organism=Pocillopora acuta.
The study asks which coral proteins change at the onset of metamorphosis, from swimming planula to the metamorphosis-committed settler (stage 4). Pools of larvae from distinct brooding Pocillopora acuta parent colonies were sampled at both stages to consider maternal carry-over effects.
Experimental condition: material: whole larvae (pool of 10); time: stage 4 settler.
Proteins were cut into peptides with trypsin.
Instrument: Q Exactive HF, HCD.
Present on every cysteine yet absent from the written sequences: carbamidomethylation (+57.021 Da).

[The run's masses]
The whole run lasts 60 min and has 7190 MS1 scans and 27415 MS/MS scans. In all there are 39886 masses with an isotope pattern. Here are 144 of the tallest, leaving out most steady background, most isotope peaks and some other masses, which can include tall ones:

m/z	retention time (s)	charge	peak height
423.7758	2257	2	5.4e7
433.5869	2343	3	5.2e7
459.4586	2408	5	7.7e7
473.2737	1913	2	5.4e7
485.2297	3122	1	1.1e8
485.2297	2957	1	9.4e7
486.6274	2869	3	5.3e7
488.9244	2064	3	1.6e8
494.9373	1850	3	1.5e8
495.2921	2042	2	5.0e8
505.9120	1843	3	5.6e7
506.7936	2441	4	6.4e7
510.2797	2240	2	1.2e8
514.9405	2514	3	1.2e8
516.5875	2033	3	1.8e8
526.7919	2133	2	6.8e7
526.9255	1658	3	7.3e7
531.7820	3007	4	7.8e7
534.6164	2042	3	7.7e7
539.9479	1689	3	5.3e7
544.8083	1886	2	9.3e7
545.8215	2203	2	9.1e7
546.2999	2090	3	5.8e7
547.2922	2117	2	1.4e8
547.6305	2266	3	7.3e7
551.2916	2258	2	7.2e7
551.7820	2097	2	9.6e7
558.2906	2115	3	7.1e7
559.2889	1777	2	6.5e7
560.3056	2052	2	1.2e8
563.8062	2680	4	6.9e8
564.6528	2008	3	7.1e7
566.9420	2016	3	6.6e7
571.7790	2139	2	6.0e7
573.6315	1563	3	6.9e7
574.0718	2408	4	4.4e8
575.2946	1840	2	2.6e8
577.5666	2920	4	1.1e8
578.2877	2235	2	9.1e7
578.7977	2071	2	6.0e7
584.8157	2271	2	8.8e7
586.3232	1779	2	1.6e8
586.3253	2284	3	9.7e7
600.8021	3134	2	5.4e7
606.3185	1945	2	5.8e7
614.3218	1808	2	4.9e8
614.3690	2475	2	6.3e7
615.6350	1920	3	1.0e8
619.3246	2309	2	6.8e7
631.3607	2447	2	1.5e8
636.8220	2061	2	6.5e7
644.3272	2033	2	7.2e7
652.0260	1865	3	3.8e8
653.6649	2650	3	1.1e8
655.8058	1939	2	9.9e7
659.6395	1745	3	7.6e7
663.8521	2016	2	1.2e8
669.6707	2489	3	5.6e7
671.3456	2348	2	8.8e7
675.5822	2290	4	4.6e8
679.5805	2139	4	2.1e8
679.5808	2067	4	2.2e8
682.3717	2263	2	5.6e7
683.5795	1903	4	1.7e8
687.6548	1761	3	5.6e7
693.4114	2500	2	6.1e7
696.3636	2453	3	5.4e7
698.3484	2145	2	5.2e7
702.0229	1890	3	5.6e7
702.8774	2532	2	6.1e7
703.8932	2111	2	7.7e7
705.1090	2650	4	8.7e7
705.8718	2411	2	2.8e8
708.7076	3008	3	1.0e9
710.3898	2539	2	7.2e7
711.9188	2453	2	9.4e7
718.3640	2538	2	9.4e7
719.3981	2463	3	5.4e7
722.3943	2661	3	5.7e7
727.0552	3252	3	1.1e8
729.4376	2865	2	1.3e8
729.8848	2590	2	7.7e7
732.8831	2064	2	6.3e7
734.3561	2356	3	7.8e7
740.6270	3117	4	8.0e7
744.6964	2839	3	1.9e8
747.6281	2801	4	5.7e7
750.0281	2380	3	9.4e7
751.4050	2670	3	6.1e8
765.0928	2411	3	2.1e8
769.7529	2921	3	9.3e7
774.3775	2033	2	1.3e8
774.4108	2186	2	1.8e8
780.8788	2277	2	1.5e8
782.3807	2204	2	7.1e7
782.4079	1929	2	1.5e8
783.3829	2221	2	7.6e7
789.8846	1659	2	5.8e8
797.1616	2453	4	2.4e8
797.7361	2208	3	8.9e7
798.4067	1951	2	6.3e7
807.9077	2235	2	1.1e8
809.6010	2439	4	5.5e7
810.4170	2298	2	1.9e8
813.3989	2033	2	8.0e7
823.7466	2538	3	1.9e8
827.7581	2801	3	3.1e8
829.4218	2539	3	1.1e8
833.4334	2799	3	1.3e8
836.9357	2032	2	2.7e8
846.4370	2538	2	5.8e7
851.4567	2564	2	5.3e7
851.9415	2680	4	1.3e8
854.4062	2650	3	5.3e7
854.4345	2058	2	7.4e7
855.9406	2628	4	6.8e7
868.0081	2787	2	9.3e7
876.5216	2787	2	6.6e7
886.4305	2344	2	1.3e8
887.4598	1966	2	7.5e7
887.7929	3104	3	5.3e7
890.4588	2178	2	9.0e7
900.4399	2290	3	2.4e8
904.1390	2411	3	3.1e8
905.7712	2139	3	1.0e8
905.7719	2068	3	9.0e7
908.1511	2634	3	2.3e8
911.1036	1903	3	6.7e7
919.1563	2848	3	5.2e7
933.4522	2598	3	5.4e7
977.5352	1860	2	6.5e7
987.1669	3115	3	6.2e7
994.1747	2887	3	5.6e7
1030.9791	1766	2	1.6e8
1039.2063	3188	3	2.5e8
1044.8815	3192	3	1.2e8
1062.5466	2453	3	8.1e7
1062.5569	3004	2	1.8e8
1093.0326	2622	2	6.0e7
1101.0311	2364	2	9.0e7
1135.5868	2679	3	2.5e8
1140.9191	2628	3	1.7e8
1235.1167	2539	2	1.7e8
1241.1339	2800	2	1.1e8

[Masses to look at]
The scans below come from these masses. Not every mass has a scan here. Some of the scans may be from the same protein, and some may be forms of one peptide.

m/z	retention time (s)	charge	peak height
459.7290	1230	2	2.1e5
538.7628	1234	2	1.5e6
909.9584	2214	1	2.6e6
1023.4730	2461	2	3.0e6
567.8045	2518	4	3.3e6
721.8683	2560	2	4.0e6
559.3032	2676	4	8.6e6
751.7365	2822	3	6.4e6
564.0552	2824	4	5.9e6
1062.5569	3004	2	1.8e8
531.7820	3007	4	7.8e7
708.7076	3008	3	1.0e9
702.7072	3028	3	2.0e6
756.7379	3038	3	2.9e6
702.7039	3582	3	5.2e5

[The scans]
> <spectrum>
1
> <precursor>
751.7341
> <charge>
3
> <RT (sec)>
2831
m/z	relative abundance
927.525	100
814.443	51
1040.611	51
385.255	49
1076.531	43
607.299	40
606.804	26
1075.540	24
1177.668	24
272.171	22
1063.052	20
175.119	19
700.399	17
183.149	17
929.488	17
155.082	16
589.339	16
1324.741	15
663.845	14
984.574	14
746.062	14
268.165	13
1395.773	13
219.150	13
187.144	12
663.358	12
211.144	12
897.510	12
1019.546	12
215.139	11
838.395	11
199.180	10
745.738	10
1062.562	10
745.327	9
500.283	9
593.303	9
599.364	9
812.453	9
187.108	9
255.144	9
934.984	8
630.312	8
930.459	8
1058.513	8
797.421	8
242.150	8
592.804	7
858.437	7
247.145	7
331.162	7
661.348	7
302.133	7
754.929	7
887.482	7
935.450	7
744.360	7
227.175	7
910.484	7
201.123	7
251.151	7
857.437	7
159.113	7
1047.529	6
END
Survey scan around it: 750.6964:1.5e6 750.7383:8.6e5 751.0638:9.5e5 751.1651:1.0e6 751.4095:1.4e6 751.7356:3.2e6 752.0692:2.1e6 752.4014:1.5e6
Fragment annotation: 175.119 y1, 272.171 y2, 385.255 y3, 500.283 y4, 700.399 y6, 814.443 y7, 927.525 y8, 1040.611 y9, 1177.668 y10, 589.339 y10 2+, 1324.741 y11, 1395.773 y12, 754.929 y13 2+, 812.453 y14 2+, 897.510 y16 2+, 1019.546 y18 2+, 1063.052 y19 2+, 331.162 b3, 630.312 b6, 745.327 b7, 858.437 b8, 1076.531 b10, 607.299 b11 2+, 663.845 b12 2+, 934.984 b17 2+, 255.144 y2-NH3, 797.421 y7-NH3, 910.484 y8-NH3, 1058.513 b10-H2O, 745.738 prec-H2O 3+, 746.062 prec-NH3 3+, 183.149 IP-CO internal, 199.180 IL-CO internal, 201.123 TV internal, 211.144 IP internal, 227.175 IL internal, 251.151 HI internal
Proposed sequence: KSDEAVN[+0.9840]LAFHILNTVDIPR, fairly high, 95%

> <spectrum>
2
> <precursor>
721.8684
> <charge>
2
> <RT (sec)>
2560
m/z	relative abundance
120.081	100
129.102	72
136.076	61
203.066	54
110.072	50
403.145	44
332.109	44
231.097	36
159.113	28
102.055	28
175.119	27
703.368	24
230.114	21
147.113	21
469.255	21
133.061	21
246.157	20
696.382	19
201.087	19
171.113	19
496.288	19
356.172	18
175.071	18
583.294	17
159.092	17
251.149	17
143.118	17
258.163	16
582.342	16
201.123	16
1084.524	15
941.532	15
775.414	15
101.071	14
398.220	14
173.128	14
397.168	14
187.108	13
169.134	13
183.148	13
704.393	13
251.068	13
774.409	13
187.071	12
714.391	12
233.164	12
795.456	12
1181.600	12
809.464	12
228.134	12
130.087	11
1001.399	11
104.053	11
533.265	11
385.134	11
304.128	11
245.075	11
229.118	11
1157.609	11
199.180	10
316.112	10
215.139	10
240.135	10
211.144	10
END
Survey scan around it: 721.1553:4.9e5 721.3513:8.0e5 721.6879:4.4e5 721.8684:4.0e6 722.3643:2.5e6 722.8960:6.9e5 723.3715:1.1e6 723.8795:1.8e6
Fragment annotation: 133.061 y1, 496.288 y4, 714.391 y6, 203.066 b2, 332.109 b3, 403.145 b4, 228.134 y2-H2O, 229.118 y2-NH3, 385.134 b4-H2O, 175.071 a2, 316.112 DEA internal, 356.172 AFH internal, 398.220 FHI internal, 469.255 LAFH internal, 102.055 imm(E), 110.072 imm(H), 120.081 imm(F)
Proposed sequence: SDEAVNLAFHILN, high, 99%

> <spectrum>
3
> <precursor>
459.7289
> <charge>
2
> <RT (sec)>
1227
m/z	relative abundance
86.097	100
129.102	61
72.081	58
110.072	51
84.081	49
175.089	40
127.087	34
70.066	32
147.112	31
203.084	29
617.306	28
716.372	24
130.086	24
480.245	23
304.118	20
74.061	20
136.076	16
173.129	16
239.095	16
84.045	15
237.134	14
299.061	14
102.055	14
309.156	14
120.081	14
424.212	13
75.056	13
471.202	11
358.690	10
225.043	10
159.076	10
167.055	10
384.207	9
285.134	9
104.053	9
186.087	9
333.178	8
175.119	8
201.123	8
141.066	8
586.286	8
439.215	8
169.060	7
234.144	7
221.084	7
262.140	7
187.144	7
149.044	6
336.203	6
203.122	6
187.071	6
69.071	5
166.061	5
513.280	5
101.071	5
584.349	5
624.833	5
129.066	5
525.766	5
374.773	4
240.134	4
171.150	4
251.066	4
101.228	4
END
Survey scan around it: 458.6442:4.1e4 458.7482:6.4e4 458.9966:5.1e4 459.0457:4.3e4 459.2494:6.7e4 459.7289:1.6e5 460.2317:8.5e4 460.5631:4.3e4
Fragment annotation: 147.112 y1, 262.140 y2, 333.178 y3, 480.245 y4, 617.306 y5, 309.156 y5 2+, 716.372 y6, 358.690 y6 2+, 424.212 y7 2+, 203.084 b2, 439.215 b4, 586.286 b5, 129.102 y1-H2O, 130.086 y1-NH3, 175.089 a2, 384.207 VHF internal, 471.202 HFAD internal, 72.081 imm(V), 84.081 imm(K-NH3), 104.053 imm(M), 110.072 imm(H), 120.081 imm(F)
Proposed sequence: AMVHFADK, high, 99%

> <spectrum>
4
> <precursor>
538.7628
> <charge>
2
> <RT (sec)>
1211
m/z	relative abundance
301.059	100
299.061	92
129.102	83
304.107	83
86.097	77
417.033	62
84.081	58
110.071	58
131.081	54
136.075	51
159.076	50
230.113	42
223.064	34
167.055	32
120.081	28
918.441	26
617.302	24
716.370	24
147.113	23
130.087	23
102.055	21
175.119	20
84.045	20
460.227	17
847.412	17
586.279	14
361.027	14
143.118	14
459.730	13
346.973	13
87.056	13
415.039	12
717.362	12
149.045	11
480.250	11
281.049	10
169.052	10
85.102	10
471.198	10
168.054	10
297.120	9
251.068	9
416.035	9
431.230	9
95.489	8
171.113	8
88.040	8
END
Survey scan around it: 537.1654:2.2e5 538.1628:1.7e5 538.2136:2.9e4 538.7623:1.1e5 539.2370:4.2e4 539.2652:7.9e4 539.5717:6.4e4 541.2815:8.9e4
Against scan 3, this peptide measures about 158.07 Da heavier. Shared peaks include scan 3's y1, y4, y5 and y6.
Fragment annotation: 147.113 y1, 480.250 y4, 617.302 y5, 716.370 y6, 847.412 y7, 918.441 y8, 459.730 y8 2+, 159.076 b2, 230.113 b3, 460.227 b5, 129.102 y1-H2O, 130.087 y1-NH3, 131.081 a2, 471.198 HFAD internal, 84.081 imm(K-NH3), 88.040 imm(D), 110.071 imm(H), 120.081 imm(F)
Proposed sequence: SAAMVHFADK, high, 99%

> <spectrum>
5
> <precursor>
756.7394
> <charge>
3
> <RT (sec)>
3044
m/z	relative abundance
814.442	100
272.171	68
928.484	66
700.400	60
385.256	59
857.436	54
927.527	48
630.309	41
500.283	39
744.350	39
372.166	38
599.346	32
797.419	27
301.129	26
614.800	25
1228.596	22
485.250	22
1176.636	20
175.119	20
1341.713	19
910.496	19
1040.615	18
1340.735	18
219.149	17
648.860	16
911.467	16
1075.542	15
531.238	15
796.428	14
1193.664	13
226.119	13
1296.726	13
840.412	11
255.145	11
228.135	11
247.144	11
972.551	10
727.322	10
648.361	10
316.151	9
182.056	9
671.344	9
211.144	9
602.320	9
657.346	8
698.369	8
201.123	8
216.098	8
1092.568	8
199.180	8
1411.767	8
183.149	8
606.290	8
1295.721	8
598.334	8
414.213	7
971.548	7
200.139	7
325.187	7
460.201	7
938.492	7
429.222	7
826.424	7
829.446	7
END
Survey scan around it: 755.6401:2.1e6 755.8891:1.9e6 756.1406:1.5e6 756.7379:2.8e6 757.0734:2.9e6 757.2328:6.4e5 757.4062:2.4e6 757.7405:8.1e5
Against scan 1, the neutral mass is about 15.02 Da heavier. Shared peaks include scan 1's y1, y2, y3, y4, y6, y7, y8 and y9. Moved by the same mass, divided by the ion's charge: scan 1's b11 2+ to 614.800, b12 2+ to 671.344.
Fragment annotation: 175.119 y1, 272.171 y2, 385.256 y3, 500.283 y4, 599.346 y5, 700.400 y6, 814.442 y7, 927.527 y8, 1040.615 y9, 1193.664 y10, 1340.735 y11, 1411.767 y12, 460.201 b4, 531.238 b5, 630.309 b6, 744.350 b7, 857.436 b8, 429.222 b8 2+, 1075.542 b10, 1228.596 b11, 614.800 b11 2+, 671.344 b12 2+, 255.145 y2-NH3, 796.428 y7-H2O, 797.419 y7-NH3, 910.496 y8-NH3, 1176.636 y10-NH3, 727.322 b7-NH3, 840.412 b8-NH3, 606.290 b11-NH3 2+, 826.424 b15-H2O 2+, 829.446 a8, 183.149 IP-CO internal, 200.139 NL-CO internal, 201.123 TV internal, 211.144 IP internal, 216.098 NT internal, 228.135 NL internal, 301.129 FH[+15.9949] internal, 316.151 TVD internal, 372.166 AFH[+15.9949] internal, 414.213 FH[+15.9949]I internal, 485.250 LAFH[+15.9949] internal
Proposed sequence: KSDEAVNLAFH[+15.9949]ILNTVDIPR, fairly high, 90%

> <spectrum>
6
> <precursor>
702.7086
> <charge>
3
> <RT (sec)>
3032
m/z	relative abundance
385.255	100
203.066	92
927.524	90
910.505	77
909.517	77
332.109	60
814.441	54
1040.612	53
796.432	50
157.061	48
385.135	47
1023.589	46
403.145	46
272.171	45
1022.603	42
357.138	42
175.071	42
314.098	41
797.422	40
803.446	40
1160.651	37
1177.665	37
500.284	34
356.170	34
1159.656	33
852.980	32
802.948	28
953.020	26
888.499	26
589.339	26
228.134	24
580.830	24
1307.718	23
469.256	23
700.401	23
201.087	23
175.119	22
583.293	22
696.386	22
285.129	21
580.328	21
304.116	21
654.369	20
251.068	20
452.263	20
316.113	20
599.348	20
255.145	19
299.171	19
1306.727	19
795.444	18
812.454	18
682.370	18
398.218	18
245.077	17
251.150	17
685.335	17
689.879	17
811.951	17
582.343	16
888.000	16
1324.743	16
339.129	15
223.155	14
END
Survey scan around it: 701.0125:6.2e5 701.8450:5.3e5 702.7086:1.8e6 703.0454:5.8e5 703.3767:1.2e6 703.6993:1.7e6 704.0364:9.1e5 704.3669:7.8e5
Fragment annotation: nothing assigned
Proposed sequence: unknown

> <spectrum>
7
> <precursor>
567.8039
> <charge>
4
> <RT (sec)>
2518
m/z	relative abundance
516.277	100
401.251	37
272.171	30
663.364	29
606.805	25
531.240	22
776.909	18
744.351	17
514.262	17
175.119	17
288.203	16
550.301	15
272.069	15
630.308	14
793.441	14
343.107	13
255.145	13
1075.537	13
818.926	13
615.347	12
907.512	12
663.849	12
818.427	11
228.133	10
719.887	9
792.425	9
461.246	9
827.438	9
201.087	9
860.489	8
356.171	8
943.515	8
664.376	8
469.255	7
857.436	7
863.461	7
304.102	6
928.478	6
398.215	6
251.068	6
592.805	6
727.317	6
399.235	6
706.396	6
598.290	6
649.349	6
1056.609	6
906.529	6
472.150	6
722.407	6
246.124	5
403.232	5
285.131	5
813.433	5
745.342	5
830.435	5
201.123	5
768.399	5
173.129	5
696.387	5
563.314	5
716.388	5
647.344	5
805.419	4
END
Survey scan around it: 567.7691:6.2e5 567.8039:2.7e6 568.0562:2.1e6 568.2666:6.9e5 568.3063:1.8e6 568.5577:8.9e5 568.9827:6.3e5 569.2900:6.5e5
Fragment annotation: nothing assigned
Proposed sequence: unidentified

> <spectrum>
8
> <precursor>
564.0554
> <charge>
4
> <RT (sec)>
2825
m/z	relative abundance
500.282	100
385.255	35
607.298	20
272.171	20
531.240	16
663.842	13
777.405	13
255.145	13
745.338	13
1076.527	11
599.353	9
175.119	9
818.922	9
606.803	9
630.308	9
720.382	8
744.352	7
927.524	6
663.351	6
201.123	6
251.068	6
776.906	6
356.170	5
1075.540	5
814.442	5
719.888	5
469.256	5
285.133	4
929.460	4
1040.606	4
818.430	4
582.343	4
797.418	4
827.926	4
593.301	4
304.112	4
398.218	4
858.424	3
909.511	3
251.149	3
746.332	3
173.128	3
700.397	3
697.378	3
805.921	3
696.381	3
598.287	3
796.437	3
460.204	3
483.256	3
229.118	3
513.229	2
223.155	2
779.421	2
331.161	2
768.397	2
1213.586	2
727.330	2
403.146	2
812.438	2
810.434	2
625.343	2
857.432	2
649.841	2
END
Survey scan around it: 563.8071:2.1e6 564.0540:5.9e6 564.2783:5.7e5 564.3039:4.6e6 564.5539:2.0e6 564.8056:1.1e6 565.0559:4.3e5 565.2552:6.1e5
The same neutral mass as scan 1, at another charge and at about the same time. Shared peaks include that scan's y2, y3, y4, y6, y7, y8, y9 and y14 2+.
Fragment annotation: 175.119 y1, 272.171 y2, 385.255 y3, 500.282 y4, 599.353 y5, 700.397 y6, 814.442 y7, 927.524 y8, 1040.606 y9, 812.438 y14 2+, 331.161 b3, 460.204 b4, 531.240 b5, 630.308 b6, 745.338 b7, 858.424 b8, 929.460 b9, 1076.527 b10, 1213.586 b11, 607.298 b11 2+, 663.842 b12 2+, 720.382 b13 2+, 777.405 b14 2+, 827.926 b15 2+, 255.145 y2-NH3, 483.256 y4-NH3, 796.437 y7-H2O, 797.418 y7-NH3, 909.511 y8-H2O, 513.229 b5-H2O, 727.330 b7-H2O, 598.287 b11-H2O 2+, 768.397 b14-H2O 2+, 818.922 b15-H2O 2+, 173.128 TV-CO internal, 201.123 TV internal, 223.155 HI-CO internal, 229.118 N[+0.9840]L internal, 251.149 HI internal, 285.133 FH internal, 356.170 AFH internal, 398.218 FHI internal, 403.146 SDEA internal, 469.256 LAFH internal
Proposed sequence: KSDEAVN[+0.9840]LAFHILNTVDIPR, fairly high, 95%

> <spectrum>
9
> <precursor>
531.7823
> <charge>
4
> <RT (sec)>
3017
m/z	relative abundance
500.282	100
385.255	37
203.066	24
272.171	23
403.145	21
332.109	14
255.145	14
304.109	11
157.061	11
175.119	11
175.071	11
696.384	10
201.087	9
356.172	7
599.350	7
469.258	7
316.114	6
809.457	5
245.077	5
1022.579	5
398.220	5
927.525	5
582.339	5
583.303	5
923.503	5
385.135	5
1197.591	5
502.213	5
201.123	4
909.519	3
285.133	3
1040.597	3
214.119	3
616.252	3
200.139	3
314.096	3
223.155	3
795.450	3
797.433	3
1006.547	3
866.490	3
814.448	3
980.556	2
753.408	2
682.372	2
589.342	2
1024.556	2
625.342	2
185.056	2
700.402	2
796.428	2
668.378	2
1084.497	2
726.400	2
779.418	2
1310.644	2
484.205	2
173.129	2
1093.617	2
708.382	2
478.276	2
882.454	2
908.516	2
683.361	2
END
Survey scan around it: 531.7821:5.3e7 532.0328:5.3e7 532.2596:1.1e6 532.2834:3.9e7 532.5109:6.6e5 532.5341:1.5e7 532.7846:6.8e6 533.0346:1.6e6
Against scan 2, the neutral mass is about 681.38 Da heavier. Shared peaks include that scan's b2, b3 and b4. Moved by the same mass: scan 2's y1 to 814.448 (y7 here).
Fragment annotation: 175.119 y1, 272.171 y2, 385.255 y3, 500.282 y4, 599.350 y5, 700.402 y6, 814.448 y7, 927.525 y8, 589.342 y10 2+, 203.066 b2, 332.109 b3, 403.145 b4, 502.213 b5, 616.252 b6, 1084.497 b10, 1197.591 b11, 255.145 y2-NH3, 796.428 y7-H2O, 909.519 y8-H2O, 185.056 b2-H2O, 314.096 b3-H2O, 385.135 b4-H2O, 484.205 b5-H2O, 175.071 a2, 173.129 TV-CO internal, 201.087 EA internal, 201.123 TV internal, 214.119 VN internal, 245.077 DE internal, 285.133 FH internal, 316.114 DEA internal, 356.172 AFH internal, 398.220 FHI internal, 469.258 LAFH internal, 478.276 HILN internal
Proposed sequence: SDEAVNLAFHILNTVDIPR, high, 99%

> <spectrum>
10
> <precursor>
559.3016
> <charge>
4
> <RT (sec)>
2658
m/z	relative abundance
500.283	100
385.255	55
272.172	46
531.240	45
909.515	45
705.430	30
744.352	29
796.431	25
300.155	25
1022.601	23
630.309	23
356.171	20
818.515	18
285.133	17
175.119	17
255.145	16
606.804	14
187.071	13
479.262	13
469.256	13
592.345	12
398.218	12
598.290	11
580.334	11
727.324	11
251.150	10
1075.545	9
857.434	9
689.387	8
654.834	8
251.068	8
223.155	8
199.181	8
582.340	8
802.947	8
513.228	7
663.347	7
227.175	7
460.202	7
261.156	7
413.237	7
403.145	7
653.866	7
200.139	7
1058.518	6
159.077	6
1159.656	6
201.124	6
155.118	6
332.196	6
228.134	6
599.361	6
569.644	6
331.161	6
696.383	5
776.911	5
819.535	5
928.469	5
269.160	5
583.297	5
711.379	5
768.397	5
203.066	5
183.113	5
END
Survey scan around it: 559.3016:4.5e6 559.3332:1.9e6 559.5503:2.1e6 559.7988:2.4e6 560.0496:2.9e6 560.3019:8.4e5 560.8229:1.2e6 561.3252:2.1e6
Against scan 1, this peptide measures about 19.00 Da lighter. Shared peaks include that scan's b3, b6, y1, y2, y3 and y4. Shifted by that mass, divided by the ion's charge: scan 1's y14 2+ to 802.947.
Fragment annotation: 175.119 y1, 272.172 y2, 385.255 y3, 500.283 y4, 796.431 y7, 909.515 y8, 1022.601 y9, 1159.656 y10, 580.334 y10 2+, 653.866 y11 2+, 689.387 y12 2+, 802.947 y14 2+, 331.161 b3, 460.202 b4, 531.240 b5, 630.309 b6, 744.352 b7, 857.434 b8, 928.469 b9, 1075.545 b10, 606.804 b11 2+, 663.347 b12 2+, 776.911 b14 2+, 255.145 y2-NH3, 513.228 b5-H2O, 727.324 b7-NH3, 1058.518 b10-NH3, 598.290 b11-NH3 2+, 654.834 b12-NH3 2+, 711.379 b13-NH3 2+, 768.397 b14-NH3 2+, 155.118 T[-18.0106]V-CO internal, 183.113 T[-18.0106]V internal, 199.181 IL-CO internal, 200.139 NL-CO internal, 203.066 SD internal, 223.155 HI-CO internal, 227.175 IL internal, 228.134 NL internal, 251.150 HI internal, 285.133 FH internal, 300.155 EAV internal, 332.196 LAF internal, 356.171 AFH internal, 398.218 FHI internal, 403.145 SDEA internal, 469.256 LAFH internal
Proposed sequence: KSDEAVNLAFHILNT[-18.0106]VDIPR, fairly high, 90%

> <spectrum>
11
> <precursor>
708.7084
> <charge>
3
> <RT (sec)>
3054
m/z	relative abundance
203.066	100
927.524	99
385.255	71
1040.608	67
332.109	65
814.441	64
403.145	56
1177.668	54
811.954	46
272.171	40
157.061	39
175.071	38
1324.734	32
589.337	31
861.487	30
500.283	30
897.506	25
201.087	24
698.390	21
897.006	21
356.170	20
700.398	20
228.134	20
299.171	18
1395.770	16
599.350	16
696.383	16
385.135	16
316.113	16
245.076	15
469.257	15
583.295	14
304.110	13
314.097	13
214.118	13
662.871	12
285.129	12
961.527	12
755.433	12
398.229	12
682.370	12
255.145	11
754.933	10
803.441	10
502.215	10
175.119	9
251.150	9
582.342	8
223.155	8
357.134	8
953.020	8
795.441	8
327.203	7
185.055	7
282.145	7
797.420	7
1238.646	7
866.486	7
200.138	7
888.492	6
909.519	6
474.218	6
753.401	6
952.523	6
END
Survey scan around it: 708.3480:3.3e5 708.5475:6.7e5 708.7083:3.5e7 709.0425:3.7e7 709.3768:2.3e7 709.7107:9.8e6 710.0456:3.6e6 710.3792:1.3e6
Same neutral mass as scan 9, at another charge. Shared peaks include scan 9's y2, y3, y4, y5, y6, y7, y8 and y10 2+.
Fragment annotation: 175.119 y1, 272.171 y2, 385.255 y3, 500.283 y4, 599.350 y5, 700.398 y6, 814.441 y7, 927.524 y8, 1040.608 y9, 1177.668 y10, 589.337 y10 2+, 1324.734 y11, 662.871 y11 2+, 1395.770 y12, 698.390 y12 2+, 754.933 y13 2+, 811.954 y14 2+, 861.487 y15 2+, 897.006 y16 2+, 961.527 y17 2+, 203.066 b2, 332.109 b3, 403.145 b4, 502.215 b5, 255.145 y2-NH3, 797.420 y7-NH3, 909.519 y8-H2O, 803.441 y14-NH3 2+, 888.492 y16-NH3 2+, 952.523 y17-H2O 2+, 953.020 y17-NH3 2+, 185.055 b2-H2O, 314.097 b3-H2O, 385.135 b4-H2O, 175.071 a2, 304.110 a3, 474.218 a5, 200.138 NL-CO internal, 201.087 EA internal, 214.118 VN internal, 223.155 HI-CO internal, 228.134 NL internal, 245.076 DE internal, 251.150 HI internal, 299.171 NLA internal, 316.113 DEA internal, 327.203 VNL internal, 356.170 AFH internal, 469.257 LAFH internal, 755.433 y13 2+ 13C, 897.506 y16 2+ 13C
Proposed sequence: SDEAVNLAFHILNTVDIPR, high, 99%

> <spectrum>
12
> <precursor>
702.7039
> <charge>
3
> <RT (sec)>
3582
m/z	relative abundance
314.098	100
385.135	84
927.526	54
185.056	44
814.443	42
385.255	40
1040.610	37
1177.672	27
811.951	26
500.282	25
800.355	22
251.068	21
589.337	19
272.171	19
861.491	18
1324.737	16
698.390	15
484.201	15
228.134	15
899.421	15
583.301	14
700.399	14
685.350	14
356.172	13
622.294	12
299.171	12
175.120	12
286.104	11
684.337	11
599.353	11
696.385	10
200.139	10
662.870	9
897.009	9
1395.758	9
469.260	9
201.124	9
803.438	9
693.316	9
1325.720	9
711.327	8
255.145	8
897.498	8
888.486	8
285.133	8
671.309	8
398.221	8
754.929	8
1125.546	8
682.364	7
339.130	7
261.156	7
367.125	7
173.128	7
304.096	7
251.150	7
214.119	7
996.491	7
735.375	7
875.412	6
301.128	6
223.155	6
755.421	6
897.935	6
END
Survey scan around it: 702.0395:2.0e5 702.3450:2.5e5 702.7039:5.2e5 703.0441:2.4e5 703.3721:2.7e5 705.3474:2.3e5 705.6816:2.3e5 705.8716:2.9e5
Compared with scan 9, the neutral mass is about 18.01 Da lighter. Shared peaks include scan 9's y2, y3, y4, y5, y6, y7, y8 and y10 2+. Shifted by that mass: that scan's b2 to 185.056, b3 to 314.098, b4 to 385.135, b5 to 484.201.
Fragment annotation: 175.120 y1, 272.171 y2, 385.255 y3, 500.282 y4, 599.353 y5, 700.399 y6, 814.443 y7, 927.526 y8, 1040.610 y9, 1177.672 y10, 589.337 y10 2+, 1324.737 y11, 662.870 y11 2+, 1395.758 y12, 698.390 y12 2+, 754.929 y13 2+, 811.951 y14 2+, 861.491 y15 2+, 897.009 y16 2+, 185.056 b2, 314.098 b3, 385.135 b4, 484.201 b5, 711.327 b7, 255.145 y2-NH3, 803.438 y14-NH3 2+, 888.486 y16-NH3 2+, 367.125 b4-H2O, 693.316 b7-H2O, 286.104 a3, 173.128 TV-CO internal, 200.139 NL-CO internal, 201.124 TV internal, 214.119 VN internal, 223.155 HI-CO internal, 228.134 NL internal, 251.150 HI internal, 285.133 FH internal, 299.171 NLA internal, 356.172 AFH internal, 398.221 FHI internal
Proposed sequence: S[-18.0106]DEAVNLAFHILNTVDIPR, medium, 80%; or SD[-18.0106]EAVNLAFHILNTVDIPR, very low, 5%

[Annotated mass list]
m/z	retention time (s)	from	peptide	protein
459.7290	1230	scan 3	AMVHFADK	Choloylglycine hydrolase/NAAA C-terminal domain-containing protein (A0AAU9XLW7)
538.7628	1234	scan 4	SAAMVHFADK	Choloylglycine hydrolase/NAAA C-terminal domain-containing protein (A0AAU9XLW7)
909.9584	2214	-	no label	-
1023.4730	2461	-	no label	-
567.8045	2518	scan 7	no label	-
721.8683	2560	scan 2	SDEAVNLAFHILN	Choloylglycine hydrolase/NAAA C-terminal domain-containing protein (A0AAU9XLW7)
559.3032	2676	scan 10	KSDEAVNLAFHILNT[-18.0106]VDIPR	Choloylglycine hydrolase/NAAA C-terminal domain-containing protein (A0AAU9XLW7)
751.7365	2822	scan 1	KSDEAVN[+0.9840]LAFHILNTVDIPR	Choloylglycine hydrolase/NAAA C-terminal domain-containing protein (A0AAU9XLW7)
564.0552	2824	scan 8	KSDEAVN[+0.9840]LAFHILNTVDIPR	Choloylglycine hydrolase/NAAA C-terminal domain-containing protein (A0AAU9XLW7)
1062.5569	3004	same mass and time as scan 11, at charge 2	SDEAVNLAFHILNTVDIPR	Choloylglycine hydrolase/NAAA C-terminal domain-containing protein (A0AAU9XLW7)
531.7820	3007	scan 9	SDEAVNLAFHILNTVDIPR	Choloylglycine hydrolase/NAAA C-terminal domain-containing protein (A0AAU9XLW7)
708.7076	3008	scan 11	SDEAVNLAFHILNTVDIPR	Choloylglycine hydrolase/NAAA C-terminal domain-containing protein (A0AAU9XLW7)
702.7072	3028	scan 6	no label	-
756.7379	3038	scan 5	KSDEAVNLAFH[+15.9949]ILNTVDIPR	Choloylglycine hydrolase/NAAA C-terminal domain-containing protein (A0AAU9XLW7)
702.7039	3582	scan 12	S[-18.0106]DEAVNLAFHILNTVDIPR (site uncertain)	Choloylglycine hydrolase/NAAA C-terminal domain-containing protein (A0AAU9XLW7)

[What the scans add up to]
- Scans 1, 2, 3, 4, 5, 8, 9, 10, 11 and 12: 5 peptides of Choloylglycine hydrolase/NAAA C-terminal domain-containing protein (PMEA_00025238, A0AAU9XLW7, Pocillopora meandrina). These scans cover residues 259-268 and 271-290 of its 370 residues.